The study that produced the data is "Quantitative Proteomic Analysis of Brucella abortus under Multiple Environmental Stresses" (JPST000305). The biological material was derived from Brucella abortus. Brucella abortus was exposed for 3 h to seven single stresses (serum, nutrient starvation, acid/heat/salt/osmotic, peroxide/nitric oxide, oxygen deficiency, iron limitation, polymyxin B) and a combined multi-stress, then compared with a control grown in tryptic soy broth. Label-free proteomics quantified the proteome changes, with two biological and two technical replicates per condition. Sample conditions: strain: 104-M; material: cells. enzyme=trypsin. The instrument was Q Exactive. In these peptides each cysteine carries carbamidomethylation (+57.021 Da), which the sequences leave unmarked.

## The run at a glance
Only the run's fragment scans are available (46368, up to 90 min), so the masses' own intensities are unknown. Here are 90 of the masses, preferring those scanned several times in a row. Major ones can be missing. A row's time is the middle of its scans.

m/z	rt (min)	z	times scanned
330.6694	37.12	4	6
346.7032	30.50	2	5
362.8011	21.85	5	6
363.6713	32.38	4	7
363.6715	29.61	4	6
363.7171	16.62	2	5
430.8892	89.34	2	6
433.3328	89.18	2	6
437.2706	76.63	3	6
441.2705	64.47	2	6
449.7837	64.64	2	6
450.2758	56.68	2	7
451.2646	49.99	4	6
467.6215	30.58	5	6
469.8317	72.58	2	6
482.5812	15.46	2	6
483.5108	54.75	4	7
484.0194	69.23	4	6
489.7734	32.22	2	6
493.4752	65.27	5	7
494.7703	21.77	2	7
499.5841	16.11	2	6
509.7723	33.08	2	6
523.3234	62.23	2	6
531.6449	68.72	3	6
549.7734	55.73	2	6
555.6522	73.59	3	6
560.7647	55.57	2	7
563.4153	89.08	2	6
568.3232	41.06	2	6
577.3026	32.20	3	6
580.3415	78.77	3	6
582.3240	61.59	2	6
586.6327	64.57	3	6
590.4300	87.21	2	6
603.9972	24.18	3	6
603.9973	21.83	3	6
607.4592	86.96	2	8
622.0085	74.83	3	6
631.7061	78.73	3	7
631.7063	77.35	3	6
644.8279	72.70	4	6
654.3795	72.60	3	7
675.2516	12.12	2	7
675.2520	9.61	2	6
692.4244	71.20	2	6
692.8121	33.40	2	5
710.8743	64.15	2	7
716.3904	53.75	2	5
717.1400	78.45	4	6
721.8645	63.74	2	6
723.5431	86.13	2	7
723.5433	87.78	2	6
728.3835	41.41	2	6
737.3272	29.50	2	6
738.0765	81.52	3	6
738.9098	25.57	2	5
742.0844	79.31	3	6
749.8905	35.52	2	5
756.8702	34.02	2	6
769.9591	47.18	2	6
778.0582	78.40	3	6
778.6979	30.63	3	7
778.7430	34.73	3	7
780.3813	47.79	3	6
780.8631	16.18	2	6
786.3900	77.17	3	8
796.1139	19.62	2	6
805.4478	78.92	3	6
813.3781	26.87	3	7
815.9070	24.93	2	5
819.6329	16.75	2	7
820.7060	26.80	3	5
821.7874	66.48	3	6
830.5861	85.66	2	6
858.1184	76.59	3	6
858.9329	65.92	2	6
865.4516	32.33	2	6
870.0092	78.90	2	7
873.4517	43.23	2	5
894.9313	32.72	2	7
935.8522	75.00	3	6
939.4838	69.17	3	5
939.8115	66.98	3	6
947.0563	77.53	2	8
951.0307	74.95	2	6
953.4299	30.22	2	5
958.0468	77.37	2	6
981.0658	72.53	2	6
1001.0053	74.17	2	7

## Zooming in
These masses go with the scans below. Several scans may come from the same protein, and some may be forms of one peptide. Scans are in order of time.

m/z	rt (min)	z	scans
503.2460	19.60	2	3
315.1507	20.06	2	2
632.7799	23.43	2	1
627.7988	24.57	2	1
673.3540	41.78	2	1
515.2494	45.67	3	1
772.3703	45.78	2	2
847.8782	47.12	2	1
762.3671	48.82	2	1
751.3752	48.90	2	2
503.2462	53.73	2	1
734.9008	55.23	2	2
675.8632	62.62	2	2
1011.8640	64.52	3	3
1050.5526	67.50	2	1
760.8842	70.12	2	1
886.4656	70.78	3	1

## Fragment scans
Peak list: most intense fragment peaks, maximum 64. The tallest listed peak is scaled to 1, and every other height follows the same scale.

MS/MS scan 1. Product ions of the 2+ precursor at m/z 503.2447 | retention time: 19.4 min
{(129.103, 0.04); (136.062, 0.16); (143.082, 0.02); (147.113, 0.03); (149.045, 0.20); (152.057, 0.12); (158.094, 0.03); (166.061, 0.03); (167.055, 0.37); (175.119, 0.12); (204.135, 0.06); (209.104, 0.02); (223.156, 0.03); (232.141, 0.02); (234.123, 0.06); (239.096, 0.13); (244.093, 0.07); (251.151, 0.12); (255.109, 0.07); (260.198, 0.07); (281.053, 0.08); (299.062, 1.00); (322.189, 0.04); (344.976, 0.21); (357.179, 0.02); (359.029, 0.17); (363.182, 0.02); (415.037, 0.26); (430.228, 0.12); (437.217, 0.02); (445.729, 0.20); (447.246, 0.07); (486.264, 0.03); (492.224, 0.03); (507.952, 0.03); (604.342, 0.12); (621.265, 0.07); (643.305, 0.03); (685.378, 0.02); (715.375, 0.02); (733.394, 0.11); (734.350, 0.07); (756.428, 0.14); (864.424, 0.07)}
Matched peaks:
158.094 → y1-NH3
175.119 → y1
232.141 → y2
255.109 → b2-NH3
363.182 → y3
437.217 → y7-NH3²⁺
445.729 → y7²⁺
492.224 → y4
621.265 → y5
643.305 → b5
734.350 → y6
Peptide: DRIEEMGR (prob. 0.90)
Protein: Heparinase II/III-like C-terminal domain-containing protein (BruAb1_1795, Q57B72)

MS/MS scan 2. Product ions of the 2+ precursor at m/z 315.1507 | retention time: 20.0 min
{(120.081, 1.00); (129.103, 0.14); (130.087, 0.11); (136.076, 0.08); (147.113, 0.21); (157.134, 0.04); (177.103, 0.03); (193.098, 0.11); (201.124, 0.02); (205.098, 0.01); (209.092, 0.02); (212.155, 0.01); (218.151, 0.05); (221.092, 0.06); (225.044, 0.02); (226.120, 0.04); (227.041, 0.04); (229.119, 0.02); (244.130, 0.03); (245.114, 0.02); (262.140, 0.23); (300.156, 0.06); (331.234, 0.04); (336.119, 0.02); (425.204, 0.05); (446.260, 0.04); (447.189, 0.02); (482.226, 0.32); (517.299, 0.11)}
Matched peaks: none
Peptide: unidentified

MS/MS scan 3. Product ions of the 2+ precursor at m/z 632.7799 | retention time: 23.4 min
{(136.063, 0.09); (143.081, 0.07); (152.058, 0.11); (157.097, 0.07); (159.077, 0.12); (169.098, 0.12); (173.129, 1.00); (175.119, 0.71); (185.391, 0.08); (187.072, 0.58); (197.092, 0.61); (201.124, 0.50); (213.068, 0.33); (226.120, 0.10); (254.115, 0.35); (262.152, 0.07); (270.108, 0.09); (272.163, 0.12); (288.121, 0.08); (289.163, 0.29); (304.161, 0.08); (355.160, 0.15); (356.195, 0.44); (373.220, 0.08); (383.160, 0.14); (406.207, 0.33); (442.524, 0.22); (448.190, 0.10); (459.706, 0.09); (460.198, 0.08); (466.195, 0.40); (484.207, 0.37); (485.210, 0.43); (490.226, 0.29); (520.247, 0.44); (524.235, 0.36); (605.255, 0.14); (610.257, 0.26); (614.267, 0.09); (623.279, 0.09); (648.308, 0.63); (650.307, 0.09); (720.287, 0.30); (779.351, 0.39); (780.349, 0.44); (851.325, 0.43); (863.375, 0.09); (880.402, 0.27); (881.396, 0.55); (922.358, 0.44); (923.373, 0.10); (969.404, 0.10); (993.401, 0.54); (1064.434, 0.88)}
Matched peaks:
173.129 → a2
175.119 → y1
201.124 → b2
272.163 → b3
304.161 → y2
490.226 → y4
605.255 → y5
720.287 → y6
851.325 → y7
922.358 → y8
993.401 → y9
1064.434 → y10
Peptide: TVAAAMDDGEER (prob. 0.99)
Protein: Heparinase II/III-like C-terminal domain-containing protein (BruAb1_1795, Q57B72)

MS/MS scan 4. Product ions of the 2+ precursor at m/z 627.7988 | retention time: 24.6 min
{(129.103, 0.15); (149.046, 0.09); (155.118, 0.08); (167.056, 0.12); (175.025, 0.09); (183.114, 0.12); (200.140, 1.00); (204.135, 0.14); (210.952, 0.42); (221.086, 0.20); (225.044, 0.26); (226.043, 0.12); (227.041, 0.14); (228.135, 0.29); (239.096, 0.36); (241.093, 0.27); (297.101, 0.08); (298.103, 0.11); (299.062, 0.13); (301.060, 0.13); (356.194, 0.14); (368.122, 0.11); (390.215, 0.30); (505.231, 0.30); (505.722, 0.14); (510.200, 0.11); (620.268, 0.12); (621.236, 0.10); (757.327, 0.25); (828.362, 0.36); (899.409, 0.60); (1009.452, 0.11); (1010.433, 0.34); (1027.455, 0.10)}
Matched peaks:
129.103 → y1-H2O
200.140 → a2
204.135 → y2
228.135 → b2
356.194 → b3
368.122 → HDD internal
390.215 → y3
505.722 → y9-NH3²⁺
620.268 → y5
757.327 → y6
828.362 → y7
899.409 → y8
1009.452 → y9-H2O
1010.433 → y9-NH3
1027.455 → y9
Peptide: NLQAAHDDWGK (prob. 0.99)
Protein: Porin Omp2b (omp2b, Q44619) (or a close relative)

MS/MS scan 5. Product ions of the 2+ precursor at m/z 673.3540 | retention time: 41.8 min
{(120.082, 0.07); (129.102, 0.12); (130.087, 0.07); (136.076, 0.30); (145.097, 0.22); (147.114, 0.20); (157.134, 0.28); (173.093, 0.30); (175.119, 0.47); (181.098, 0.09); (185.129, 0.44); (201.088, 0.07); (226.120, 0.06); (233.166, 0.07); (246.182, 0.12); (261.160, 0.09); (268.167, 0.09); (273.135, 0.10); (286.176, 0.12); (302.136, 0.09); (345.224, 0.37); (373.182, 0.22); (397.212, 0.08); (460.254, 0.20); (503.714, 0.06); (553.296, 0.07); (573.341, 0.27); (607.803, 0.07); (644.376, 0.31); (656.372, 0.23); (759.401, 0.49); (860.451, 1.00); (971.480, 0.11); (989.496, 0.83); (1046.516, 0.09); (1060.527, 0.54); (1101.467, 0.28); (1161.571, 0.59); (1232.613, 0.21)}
Matched peaks: none
Peptide: unidentified

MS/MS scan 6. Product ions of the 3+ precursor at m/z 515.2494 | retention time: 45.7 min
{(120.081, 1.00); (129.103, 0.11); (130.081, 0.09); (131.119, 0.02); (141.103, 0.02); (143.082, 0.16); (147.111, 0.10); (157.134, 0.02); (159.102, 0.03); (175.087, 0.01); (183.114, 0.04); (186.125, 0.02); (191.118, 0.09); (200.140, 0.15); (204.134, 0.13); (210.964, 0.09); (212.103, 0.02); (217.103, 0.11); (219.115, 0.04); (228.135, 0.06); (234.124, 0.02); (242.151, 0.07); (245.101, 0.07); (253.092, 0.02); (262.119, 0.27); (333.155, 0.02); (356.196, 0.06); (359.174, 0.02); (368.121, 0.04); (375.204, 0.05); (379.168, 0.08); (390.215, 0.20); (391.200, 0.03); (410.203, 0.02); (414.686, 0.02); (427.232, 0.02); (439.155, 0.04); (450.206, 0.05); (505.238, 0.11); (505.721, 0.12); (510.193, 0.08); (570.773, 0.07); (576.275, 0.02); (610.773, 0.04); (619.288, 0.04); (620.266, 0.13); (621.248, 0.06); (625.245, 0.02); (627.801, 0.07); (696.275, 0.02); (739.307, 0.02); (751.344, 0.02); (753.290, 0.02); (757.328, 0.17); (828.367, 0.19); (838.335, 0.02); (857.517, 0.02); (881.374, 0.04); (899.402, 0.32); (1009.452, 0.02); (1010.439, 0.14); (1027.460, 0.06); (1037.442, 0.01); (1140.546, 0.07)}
Against scan 4, the neutral mass is about 289.14 Da heavier. The peaks in common include that scan's y2, y3, y5, y6, y7, y8 and y9.
Matched peaks:
120.081 → Imm-F
129.103 → y1-H2O
143.082 → b2
147.111 → y1
186.125 → y2-H2O
191.118 → AF-CO internal
200.140 → NL-CO internal
204.134 → y2
219.115 → AF internal
228.135 → NL internal
234.124 → FN-CO internal
242.151 → LQ internal
253.092 → HD internal
262.119 → FN internal
333.155 → AFN internal
356.196 → NLQ internal
368.121 → HDD internal
375.204 → FNL internal
379.168 → y6²⁺
390.215 → y3
414.686 → y7²⁺
427.232 → NLQA internal
439.155 → AHDD internal
450.206 → y8²⁺
505.238 → y4
505.721 → y9-NH3²⁺
570.773 → y10²⁺
619.288 → y11-NH3²⁺
620.266 → y5
627.801 → y11²⁺
757.328 → y6
828.367 → y7
899.402 → y8
1009.452 → y9-H2O
1010.439 → y9-NH3
1027.460 → y9
1140.546 → y10
Peptide: AAFNLQAAHDDWGK (prob. 0.99)
Protein: Porin Omp2b (omp2b, Q44619)

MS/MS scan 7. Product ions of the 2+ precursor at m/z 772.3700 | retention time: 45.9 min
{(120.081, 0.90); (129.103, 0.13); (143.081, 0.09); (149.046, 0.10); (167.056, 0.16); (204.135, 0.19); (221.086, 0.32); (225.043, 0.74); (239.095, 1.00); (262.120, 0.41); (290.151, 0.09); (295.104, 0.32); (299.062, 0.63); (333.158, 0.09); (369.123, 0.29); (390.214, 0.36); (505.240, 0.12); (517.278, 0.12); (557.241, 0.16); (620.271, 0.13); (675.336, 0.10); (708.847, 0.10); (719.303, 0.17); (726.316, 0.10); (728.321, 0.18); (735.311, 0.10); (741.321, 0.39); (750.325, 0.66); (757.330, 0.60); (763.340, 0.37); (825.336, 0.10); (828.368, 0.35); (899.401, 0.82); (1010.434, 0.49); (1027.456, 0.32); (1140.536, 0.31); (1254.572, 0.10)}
Same neutral mass as scan 6, in a different charge state and at about the same time. Recurring here: that scan's y3, y4, y5, y6, y7, y8, y9 and y10.
Matched peaks:
120.081 → Imm-F
129.103 → y1-H2O
143.081 → b2
204.135 → y2
262.120 → FN internal
290.151 → b3
333.158 → AFN internal
390.214 → y3
505.240 → y4
517.278 → b5
620.271 → y5
757.330 → y6
828.368 → y7
899.401 → y8
1010.434 → y9-NH3
1027.456 → y9
1140.536 → y10
1254.572 → y11
Peptide: AAFNLQAAHDDWGK (prob. 0.99)
Protein: Porin Omp2b (omp2b, Q44619)

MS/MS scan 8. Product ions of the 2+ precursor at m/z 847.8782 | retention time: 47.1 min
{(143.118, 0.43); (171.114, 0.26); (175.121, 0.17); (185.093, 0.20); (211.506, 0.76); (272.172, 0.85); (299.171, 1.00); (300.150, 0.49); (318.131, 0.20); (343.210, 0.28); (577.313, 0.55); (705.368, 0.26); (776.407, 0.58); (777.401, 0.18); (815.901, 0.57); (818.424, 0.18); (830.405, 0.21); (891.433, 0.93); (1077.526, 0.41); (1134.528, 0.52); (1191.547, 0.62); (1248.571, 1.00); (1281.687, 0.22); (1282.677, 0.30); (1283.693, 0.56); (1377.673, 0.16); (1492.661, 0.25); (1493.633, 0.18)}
Matched peaks:
175.121 → y1
185.093 → b2-H2O
272.172 → y2
318.131 → b3
343.210 → y3
577.313 → y5
705.368 → y6
776.407 → y7
891.433 → y8
1077.526 → y9
1134.528 → y10
1191.547 → y11
1248.571 → y12
1492.661 → y14
Peptide: TTDEGGGWDAQSFAPR (prob. 0.99)
Protein: FAD-dependent urate hydroxylase HpyO/Asp monooxygenase CreE-like FAD/NAD(P)-binding domain-containing protein (BruAb2_0723, Q577Q5)

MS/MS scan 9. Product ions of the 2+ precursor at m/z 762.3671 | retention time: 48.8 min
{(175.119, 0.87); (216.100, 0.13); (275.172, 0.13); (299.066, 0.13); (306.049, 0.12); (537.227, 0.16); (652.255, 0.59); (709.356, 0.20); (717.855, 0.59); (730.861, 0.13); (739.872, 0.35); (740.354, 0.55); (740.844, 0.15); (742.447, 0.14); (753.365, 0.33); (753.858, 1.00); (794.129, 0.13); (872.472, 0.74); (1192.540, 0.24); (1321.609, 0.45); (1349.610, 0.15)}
Matched peaks: none
Peptide: no reliable match

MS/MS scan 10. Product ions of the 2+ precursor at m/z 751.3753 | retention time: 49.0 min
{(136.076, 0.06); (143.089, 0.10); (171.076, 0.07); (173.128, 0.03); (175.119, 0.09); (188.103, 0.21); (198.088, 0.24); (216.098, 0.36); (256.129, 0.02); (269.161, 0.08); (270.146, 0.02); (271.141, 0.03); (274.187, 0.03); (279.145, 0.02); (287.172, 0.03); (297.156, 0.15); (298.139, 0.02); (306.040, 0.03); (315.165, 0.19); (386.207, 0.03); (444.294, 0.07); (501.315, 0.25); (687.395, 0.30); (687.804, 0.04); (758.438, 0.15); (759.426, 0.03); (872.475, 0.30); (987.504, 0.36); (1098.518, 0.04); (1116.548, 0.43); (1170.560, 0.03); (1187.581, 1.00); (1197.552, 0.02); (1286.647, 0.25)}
Matched peaks:
175.119 → y1
188.103 → a2
198.088 → b2-H2O
216.098 → b2
274.187 → y2
287.172 → a3
297.156 → b3-H2O
298.139 → b3-NH3
315.165 → b3
386.207 → b4
444.294 → y4
501.315 → y5
687.395 → y6
758.438 → y7
872.475 → y8
987.504 → y9
1116.548 → y10
1170.560 → y11-NH3
1187.581 → y11
1286.647 → y12
Peptide: NTVAEDNAWGGIVR (prob. 0.99)
Protein: Porin Omp2b (omp2b, Q44619)

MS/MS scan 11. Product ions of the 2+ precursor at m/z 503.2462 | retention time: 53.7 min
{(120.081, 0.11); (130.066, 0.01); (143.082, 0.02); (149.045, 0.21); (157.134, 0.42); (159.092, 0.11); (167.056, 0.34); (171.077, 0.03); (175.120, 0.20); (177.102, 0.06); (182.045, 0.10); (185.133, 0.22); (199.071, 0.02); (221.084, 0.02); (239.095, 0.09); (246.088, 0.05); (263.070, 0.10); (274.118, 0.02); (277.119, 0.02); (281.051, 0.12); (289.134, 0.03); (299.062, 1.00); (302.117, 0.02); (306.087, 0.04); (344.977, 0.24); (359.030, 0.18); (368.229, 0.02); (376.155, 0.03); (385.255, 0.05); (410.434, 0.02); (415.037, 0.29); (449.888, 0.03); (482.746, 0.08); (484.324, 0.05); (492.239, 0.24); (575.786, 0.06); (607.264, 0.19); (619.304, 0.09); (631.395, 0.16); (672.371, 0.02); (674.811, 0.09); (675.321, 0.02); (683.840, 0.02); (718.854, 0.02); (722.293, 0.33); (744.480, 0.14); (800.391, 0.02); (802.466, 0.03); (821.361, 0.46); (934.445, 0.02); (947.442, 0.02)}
Matched peaks:
157.134 → a2
159.092 → Imm-W
175.120 → y1
289.134 → y2-NH3
492.239 → y3
607.264 → y4
722.293 → y5
821.361 → y6
934.445 → y7
Peptide: ALVDDWMR (prob. 0.99)
Protein: Heparinase II/III-like C-terminal domain-containing protein (BruAb1_1795, Q57B72)

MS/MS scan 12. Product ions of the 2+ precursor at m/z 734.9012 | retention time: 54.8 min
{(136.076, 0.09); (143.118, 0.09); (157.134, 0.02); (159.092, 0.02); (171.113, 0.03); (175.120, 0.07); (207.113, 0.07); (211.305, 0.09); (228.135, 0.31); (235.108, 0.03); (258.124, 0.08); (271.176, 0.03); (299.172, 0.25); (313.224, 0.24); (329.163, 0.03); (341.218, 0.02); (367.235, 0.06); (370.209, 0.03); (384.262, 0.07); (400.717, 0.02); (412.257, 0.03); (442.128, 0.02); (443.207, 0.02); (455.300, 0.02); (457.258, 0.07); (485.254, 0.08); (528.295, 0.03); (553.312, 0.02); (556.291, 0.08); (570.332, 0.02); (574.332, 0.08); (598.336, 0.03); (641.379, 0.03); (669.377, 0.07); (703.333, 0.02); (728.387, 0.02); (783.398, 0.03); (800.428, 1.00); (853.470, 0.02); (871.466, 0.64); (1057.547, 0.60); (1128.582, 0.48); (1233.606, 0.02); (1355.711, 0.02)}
Matched peaks:
143.118 → a2
159.092 → Imm-W
171.113 → b2
175.120 → y1
228.135 → b3
258.124 → AW internal
299.172 → GGIA internal
313.224 → a4
329.163 → AWA internal
341.218 → b4
384.262 → a5
400.717 → y7²⁺
412.257 → b5
457.258 → y4-H2O
574.332 → y5
598.336 → b6
641.379 → a7
669.377 → b7
783.398 → y7-NH3
800.428 → y7
871.466 → y8
1057.547 → y9
1128.582 → y10
1355.711 → y13
Peptide: IGGIAWAPEVTAQR (prob. 0.99)
Protein: Heparinase II/III-like C-terminal domain-containing protein (BruAb1_1795, Q57B72)

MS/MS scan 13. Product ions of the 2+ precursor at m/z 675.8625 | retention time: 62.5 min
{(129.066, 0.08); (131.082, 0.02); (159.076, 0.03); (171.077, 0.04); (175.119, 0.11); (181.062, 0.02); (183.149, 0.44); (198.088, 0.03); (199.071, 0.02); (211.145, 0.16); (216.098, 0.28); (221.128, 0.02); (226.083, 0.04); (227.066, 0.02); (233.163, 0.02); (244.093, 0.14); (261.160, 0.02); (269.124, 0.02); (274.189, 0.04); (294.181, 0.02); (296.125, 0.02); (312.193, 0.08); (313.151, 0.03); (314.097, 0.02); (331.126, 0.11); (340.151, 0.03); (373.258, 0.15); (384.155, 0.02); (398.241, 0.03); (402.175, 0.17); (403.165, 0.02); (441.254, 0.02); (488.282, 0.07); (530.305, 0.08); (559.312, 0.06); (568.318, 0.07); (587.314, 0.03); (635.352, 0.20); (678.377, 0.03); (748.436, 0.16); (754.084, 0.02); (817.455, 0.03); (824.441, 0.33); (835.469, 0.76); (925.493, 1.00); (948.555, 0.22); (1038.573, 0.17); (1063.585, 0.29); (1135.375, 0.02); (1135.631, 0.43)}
Matched peaks:
175.119 → y1
183.149 → PI-CO internal
198.088 → b2-H2O
199.071 → b2-NH3
211.145 → PI internal
216.098 → b2
274.189 → y2
294.181 → PIT-H2O internal
296.125 → b3-NH3
312.193 → PIT internal
313.151 → b3
530.305 → y4
559.312 → y9-H2O²⁺
568.318 → y9²⁺
824.441 → y6
925.493 → y7
1038.573 → y8
1135.631 → y9
Peptide: TNPITFFQQVR (prob. 0.99)
Protein: Protein translocase subunit SecE (secE, Q57CP2)

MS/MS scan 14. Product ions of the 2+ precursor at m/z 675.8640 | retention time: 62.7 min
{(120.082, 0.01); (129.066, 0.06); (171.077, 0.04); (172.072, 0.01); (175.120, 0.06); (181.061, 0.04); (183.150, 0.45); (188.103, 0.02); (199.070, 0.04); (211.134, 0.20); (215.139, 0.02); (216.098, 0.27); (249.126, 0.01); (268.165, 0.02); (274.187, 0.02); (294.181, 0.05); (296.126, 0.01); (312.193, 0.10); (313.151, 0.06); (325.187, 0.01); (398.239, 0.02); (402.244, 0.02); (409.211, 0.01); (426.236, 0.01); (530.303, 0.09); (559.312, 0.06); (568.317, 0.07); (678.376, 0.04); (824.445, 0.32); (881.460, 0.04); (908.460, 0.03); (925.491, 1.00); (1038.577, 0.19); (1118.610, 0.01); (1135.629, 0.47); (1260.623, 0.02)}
Same precursor as scan 13 and at about the same time. Recurring here: scan 13's y1, y2, y4, y6, y7, y8, y9 and y9²⁺.
Matched peaks:
120.082 → Imm-F
175.120 → y1
188.103 → a2
199.070 → b2-NH3
215.139 → IT internal
216.098 → b2
249.126 → TF internal
274.187 → y2
294.181 → PIT-H2O internal
296.126 → b3-NH3
312.193 → PIT internal
313.151 → b3
325.187 → NPI internal
398.239 → a4
402.244 → y3
409.211 → b4-NH3
426.236 → b4
530.303 → y4
559.312 → y9-H2O²⁺
568.317 → y9²⁺
824.445 → y6
908.460 → y7-NH3
925.491 → y7
1038.577 → y8
1118.610 → y9-NH3
1135.629 → y9
Peptide: TNPITFFQQVR (prob. 0.99)
Protein: Protein translocase subunit SecE (secE, Q57CP2)

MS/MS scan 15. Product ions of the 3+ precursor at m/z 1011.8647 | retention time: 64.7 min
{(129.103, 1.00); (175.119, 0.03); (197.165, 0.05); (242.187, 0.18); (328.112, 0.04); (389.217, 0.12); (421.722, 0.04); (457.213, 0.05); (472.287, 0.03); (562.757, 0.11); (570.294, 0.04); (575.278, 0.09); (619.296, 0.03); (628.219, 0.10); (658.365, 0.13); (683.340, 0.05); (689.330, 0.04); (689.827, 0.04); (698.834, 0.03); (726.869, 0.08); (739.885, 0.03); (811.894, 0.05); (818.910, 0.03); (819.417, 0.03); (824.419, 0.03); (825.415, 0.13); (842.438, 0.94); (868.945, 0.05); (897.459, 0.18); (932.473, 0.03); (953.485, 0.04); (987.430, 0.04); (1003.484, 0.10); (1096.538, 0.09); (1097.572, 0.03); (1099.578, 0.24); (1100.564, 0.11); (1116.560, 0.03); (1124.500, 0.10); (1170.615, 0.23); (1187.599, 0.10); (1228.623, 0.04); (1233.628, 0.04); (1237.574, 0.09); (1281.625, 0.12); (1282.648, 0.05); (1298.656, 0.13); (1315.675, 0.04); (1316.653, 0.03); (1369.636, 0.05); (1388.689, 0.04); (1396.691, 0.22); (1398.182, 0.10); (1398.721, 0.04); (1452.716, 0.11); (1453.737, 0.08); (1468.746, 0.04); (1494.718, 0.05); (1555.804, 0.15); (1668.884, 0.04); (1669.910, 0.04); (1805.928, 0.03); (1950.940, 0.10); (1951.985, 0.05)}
Matched peaks: none
Peptide: unknown

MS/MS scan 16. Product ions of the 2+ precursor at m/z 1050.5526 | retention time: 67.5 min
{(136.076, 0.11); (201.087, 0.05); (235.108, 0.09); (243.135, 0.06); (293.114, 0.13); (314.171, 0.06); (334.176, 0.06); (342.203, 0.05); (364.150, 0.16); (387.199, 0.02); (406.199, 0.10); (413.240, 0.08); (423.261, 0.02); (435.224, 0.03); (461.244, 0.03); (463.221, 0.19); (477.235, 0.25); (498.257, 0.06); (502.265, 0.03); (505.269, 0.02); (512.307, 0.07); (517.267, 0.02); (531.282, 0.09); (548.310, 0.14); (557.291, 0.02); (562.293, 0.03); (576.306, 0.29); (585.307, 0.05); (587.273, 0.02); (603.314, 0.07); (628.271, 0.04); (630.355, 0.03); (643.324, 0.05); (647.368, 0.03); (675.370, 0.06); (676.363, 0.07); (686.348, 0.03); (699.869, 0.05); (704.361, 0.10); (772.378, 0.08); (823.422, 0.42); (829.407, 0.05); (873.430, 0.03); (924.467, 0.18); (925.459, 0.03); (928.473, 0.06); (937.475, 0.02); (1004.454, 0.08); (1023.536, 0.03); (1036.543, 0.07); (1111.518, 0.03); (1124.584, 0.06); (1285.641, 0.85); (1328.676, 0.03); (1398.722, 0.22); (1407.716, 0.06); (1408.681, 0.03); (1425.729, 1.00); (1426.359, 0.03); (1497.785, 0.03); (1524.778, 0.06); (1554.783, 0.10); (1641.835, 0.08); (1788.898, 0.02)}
Matched peaks:
136.076 → Imm-Y
235.108 → AY internal
243.135 → EL internal
293.114 → YE internal
334.176 → b3
342.203 → ELV internal
364.150 → AYE internal
406.199 → YEL internal
435.224 → a4
463.221 → b4
477.235 → AYEL internal
498.257 → y4
502.265 → PGFTV internal
505.269 → YELV internal
548.310 → a5
576.306 → b5
603.314 → PGFTVT internal
675.370 → b6
704.361 → y13-H2O²⁺
823.422 → y7
924.467 → y8
1023.536 → y9
1124.584 → y10
1328.676 → y12
1407.716 → y13-H2O
1425.729 → y13
Peptide: VAYELVPGFTVTPEVSYTK (prob. 0.99)
Protein: Porin Omp2b (omp2b, Q44619)

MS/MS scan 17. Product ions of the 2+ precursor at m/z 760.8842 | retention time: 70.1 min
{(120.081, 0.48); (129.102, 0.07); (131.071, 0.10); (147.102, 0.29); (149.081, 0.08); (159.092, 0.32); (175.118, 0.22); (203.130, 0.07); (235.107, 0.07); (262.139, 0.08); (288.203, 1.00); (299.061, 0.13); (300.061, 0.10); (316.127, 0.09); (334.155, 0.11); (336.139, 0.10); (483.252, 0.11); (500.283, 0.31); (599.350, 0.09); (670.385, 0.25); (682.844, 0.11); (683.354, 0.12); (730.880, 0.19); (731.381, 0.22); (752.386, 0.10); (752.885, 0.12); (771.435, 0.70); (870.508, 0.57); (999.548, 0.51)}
Matched peaks:
120.081 → Imm-F
159.092 → Imm-W
175.118 → y1
288.203 → y2
316.127 → WE internal
334.155 → FW internal
336.139 → b3
483.252 → y4-NH3
500.283 → y4
599.350 → y5
670.385 → y6
771.435 → y7
870.508 → y8
999.548 → y9
Peptide: GMFWEVTAVPDIR (prob. 0.99)
Protein: FAD-dependent urate hydroxylase HpyO/Asp monooxygenase CreE-like FAD/NAD(P)-binding domain-containing protein (BruAb2_0723, Q577Q5)

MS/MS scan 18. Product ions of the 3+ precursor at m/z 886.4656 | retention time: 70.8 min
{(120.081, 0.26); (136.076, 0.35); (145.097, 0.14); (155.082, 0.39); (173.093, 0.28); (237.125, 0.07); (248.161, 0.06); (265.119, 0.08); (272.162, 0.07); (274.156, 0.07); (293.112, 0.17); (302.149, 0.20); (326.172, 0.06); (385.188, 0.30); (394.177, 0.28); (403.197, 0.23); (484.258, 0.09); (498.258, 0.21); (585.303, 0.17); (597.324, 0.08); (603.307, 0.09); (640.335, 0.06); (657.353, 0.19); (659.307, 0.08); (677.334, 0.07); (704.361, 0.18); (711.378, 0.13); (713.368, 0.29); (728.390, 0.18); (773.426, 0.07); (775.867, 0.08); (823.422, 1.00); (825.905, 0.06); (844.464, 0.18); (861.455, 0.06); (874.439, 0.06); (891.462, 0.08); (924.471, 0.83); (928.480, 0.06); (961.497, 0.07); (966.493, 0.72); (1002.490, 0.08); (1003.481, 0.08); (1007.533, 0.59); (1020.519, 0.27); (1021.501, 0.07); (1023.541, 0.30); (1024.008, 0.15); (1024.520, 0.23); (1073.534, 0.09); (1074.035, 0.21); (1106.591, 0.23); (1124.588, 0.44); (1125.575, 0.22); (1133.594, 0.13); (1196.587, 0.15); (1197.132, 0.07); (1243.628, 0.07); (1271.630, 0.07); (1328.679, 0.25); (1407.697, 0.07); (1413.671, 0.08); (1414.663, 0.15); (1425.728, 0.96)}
Compared with scan 16, this peptide measures about 557.28 Da heavier. Recurring here: that scan's y4, y7, y8, y9, y10, y12 and y13. Shifted by that mass: scan 16's b3 to 891.462 (b9 here), b5 to 1133.594 (b11 here).
Matched peaks:
120.081 → Imm-F
136.076 → Imm-Y
145.097 → a2
155.082 → b2-H2O
173.093 → b2
237.125 → YT-CO internal
248.161 → y2
265.119 → YT internal
272.162 → b3
293.112 → YE internal
302.149 → PGF internal
326.172 → PEV internal
403.197 → PGFT internal
498.258 → y4
597.324 → y5
640.335 → b7-NH3
657.353 → b7
704.361 → y13-H2O²⁺
711.378 → b8-NH3
713.368 → y13²⁺
728.390 → b8
823.422 → y7
874.439 → b9-NH3
891.462 → b9
924.471 → y8
1002.490 → b10-H2O
1003.481 → b10-NH3
1023.541 → y9
1124.588 → y10
1133.594 → b11
1328.679 → y12
1425.728 → y13
Peptide: TAVTANVAYELVPGFTVTPEVSYTK (prob. 0.99)
Protein: Porin Omp2b (omp2b, Q44619)

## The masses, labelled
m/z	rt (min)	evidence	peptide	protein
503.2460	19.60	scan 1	DRIEEMGR	Heparinase II/III-like C-terminal domain-containing protein (Q57B72)
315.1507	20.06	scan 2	unlabelled	-
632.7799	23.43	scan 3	TVAAAMDDGEER	Heparinase II/III-like C-terminal domain-containing protein (Q57B72)
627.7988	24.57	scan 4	NLQAAHDDWGK	omp2b (or a close relative)
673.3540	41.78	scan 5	unlabelled	-
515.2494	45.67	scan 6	AAFNLQAAHDDWGK	omp2b
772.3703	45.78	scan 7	AAFNLQAAHDDWGK	omp2b
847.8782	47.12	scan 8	TTDEGGGWDAQSFAPR	FAD-dependent urate hydroxylase HpyO/Asp monooxygenase CreE-like FAD/NAD(P)-binding domain-containing protein (Q577Q5)
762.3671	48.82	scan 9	unlabelled	-
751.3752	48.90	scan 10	NTVAEDNAWGGIVR	omp2b
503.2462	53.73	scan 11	ALVDDWMR	Heparinase II/III-like C-terminal domain-containing protein (Q57B72)
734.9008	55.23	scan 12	IGGIAWAPEVTAQR	Heparinase II/III-like C-terminal domain-containing protein (Q57B72)
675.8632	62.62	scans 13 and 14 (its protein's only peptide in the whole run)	TNPITFFQQVR	secE (rests on one peptide)
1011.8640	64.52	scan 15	unlabelled	-
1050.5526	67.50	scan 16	VAYELVPGFTVTPEVSYTK	omp2b
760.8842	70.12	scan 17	GMFWEVTAVPDIR	FAD-dependent urate hydroxylase HpyO/Asp monooxygenase CreE-like FAD/NAD(P)-binding domain-containing protein (Q577Q5)
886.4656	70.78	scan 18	TAVTANVAYELVPGFTVTPEVSYTK	omp2b

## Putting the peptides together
- Scans 1, 3, 11 and 12: 4 peptides of Heparinase II/III-like C-terminal domain-containing protein (BruAb1_1795, Q57B72). These scans cover residues 119-126, 132-145, 181-192 and 427-434 of its 571 residues.
- Scans 4, 6, 7, 10, 16 and 18: 5 peptides of Porin Omp2b (omp2b, Q44619). These scans cover residues 299-337 and 344-357 of its 362 residues. 1 of the peptides could also come from a close relative.
- Scans 8 and 17: 2 peptides of FAD-dependent urate hydroxylase HpyO/Asp monooxygenase CreE-like FAD/NAD(P)-binding domain-containing protein (BruAb2_0723, Q577Q5). These scans cover residues 76-91 and 417-429 of its 442 residues.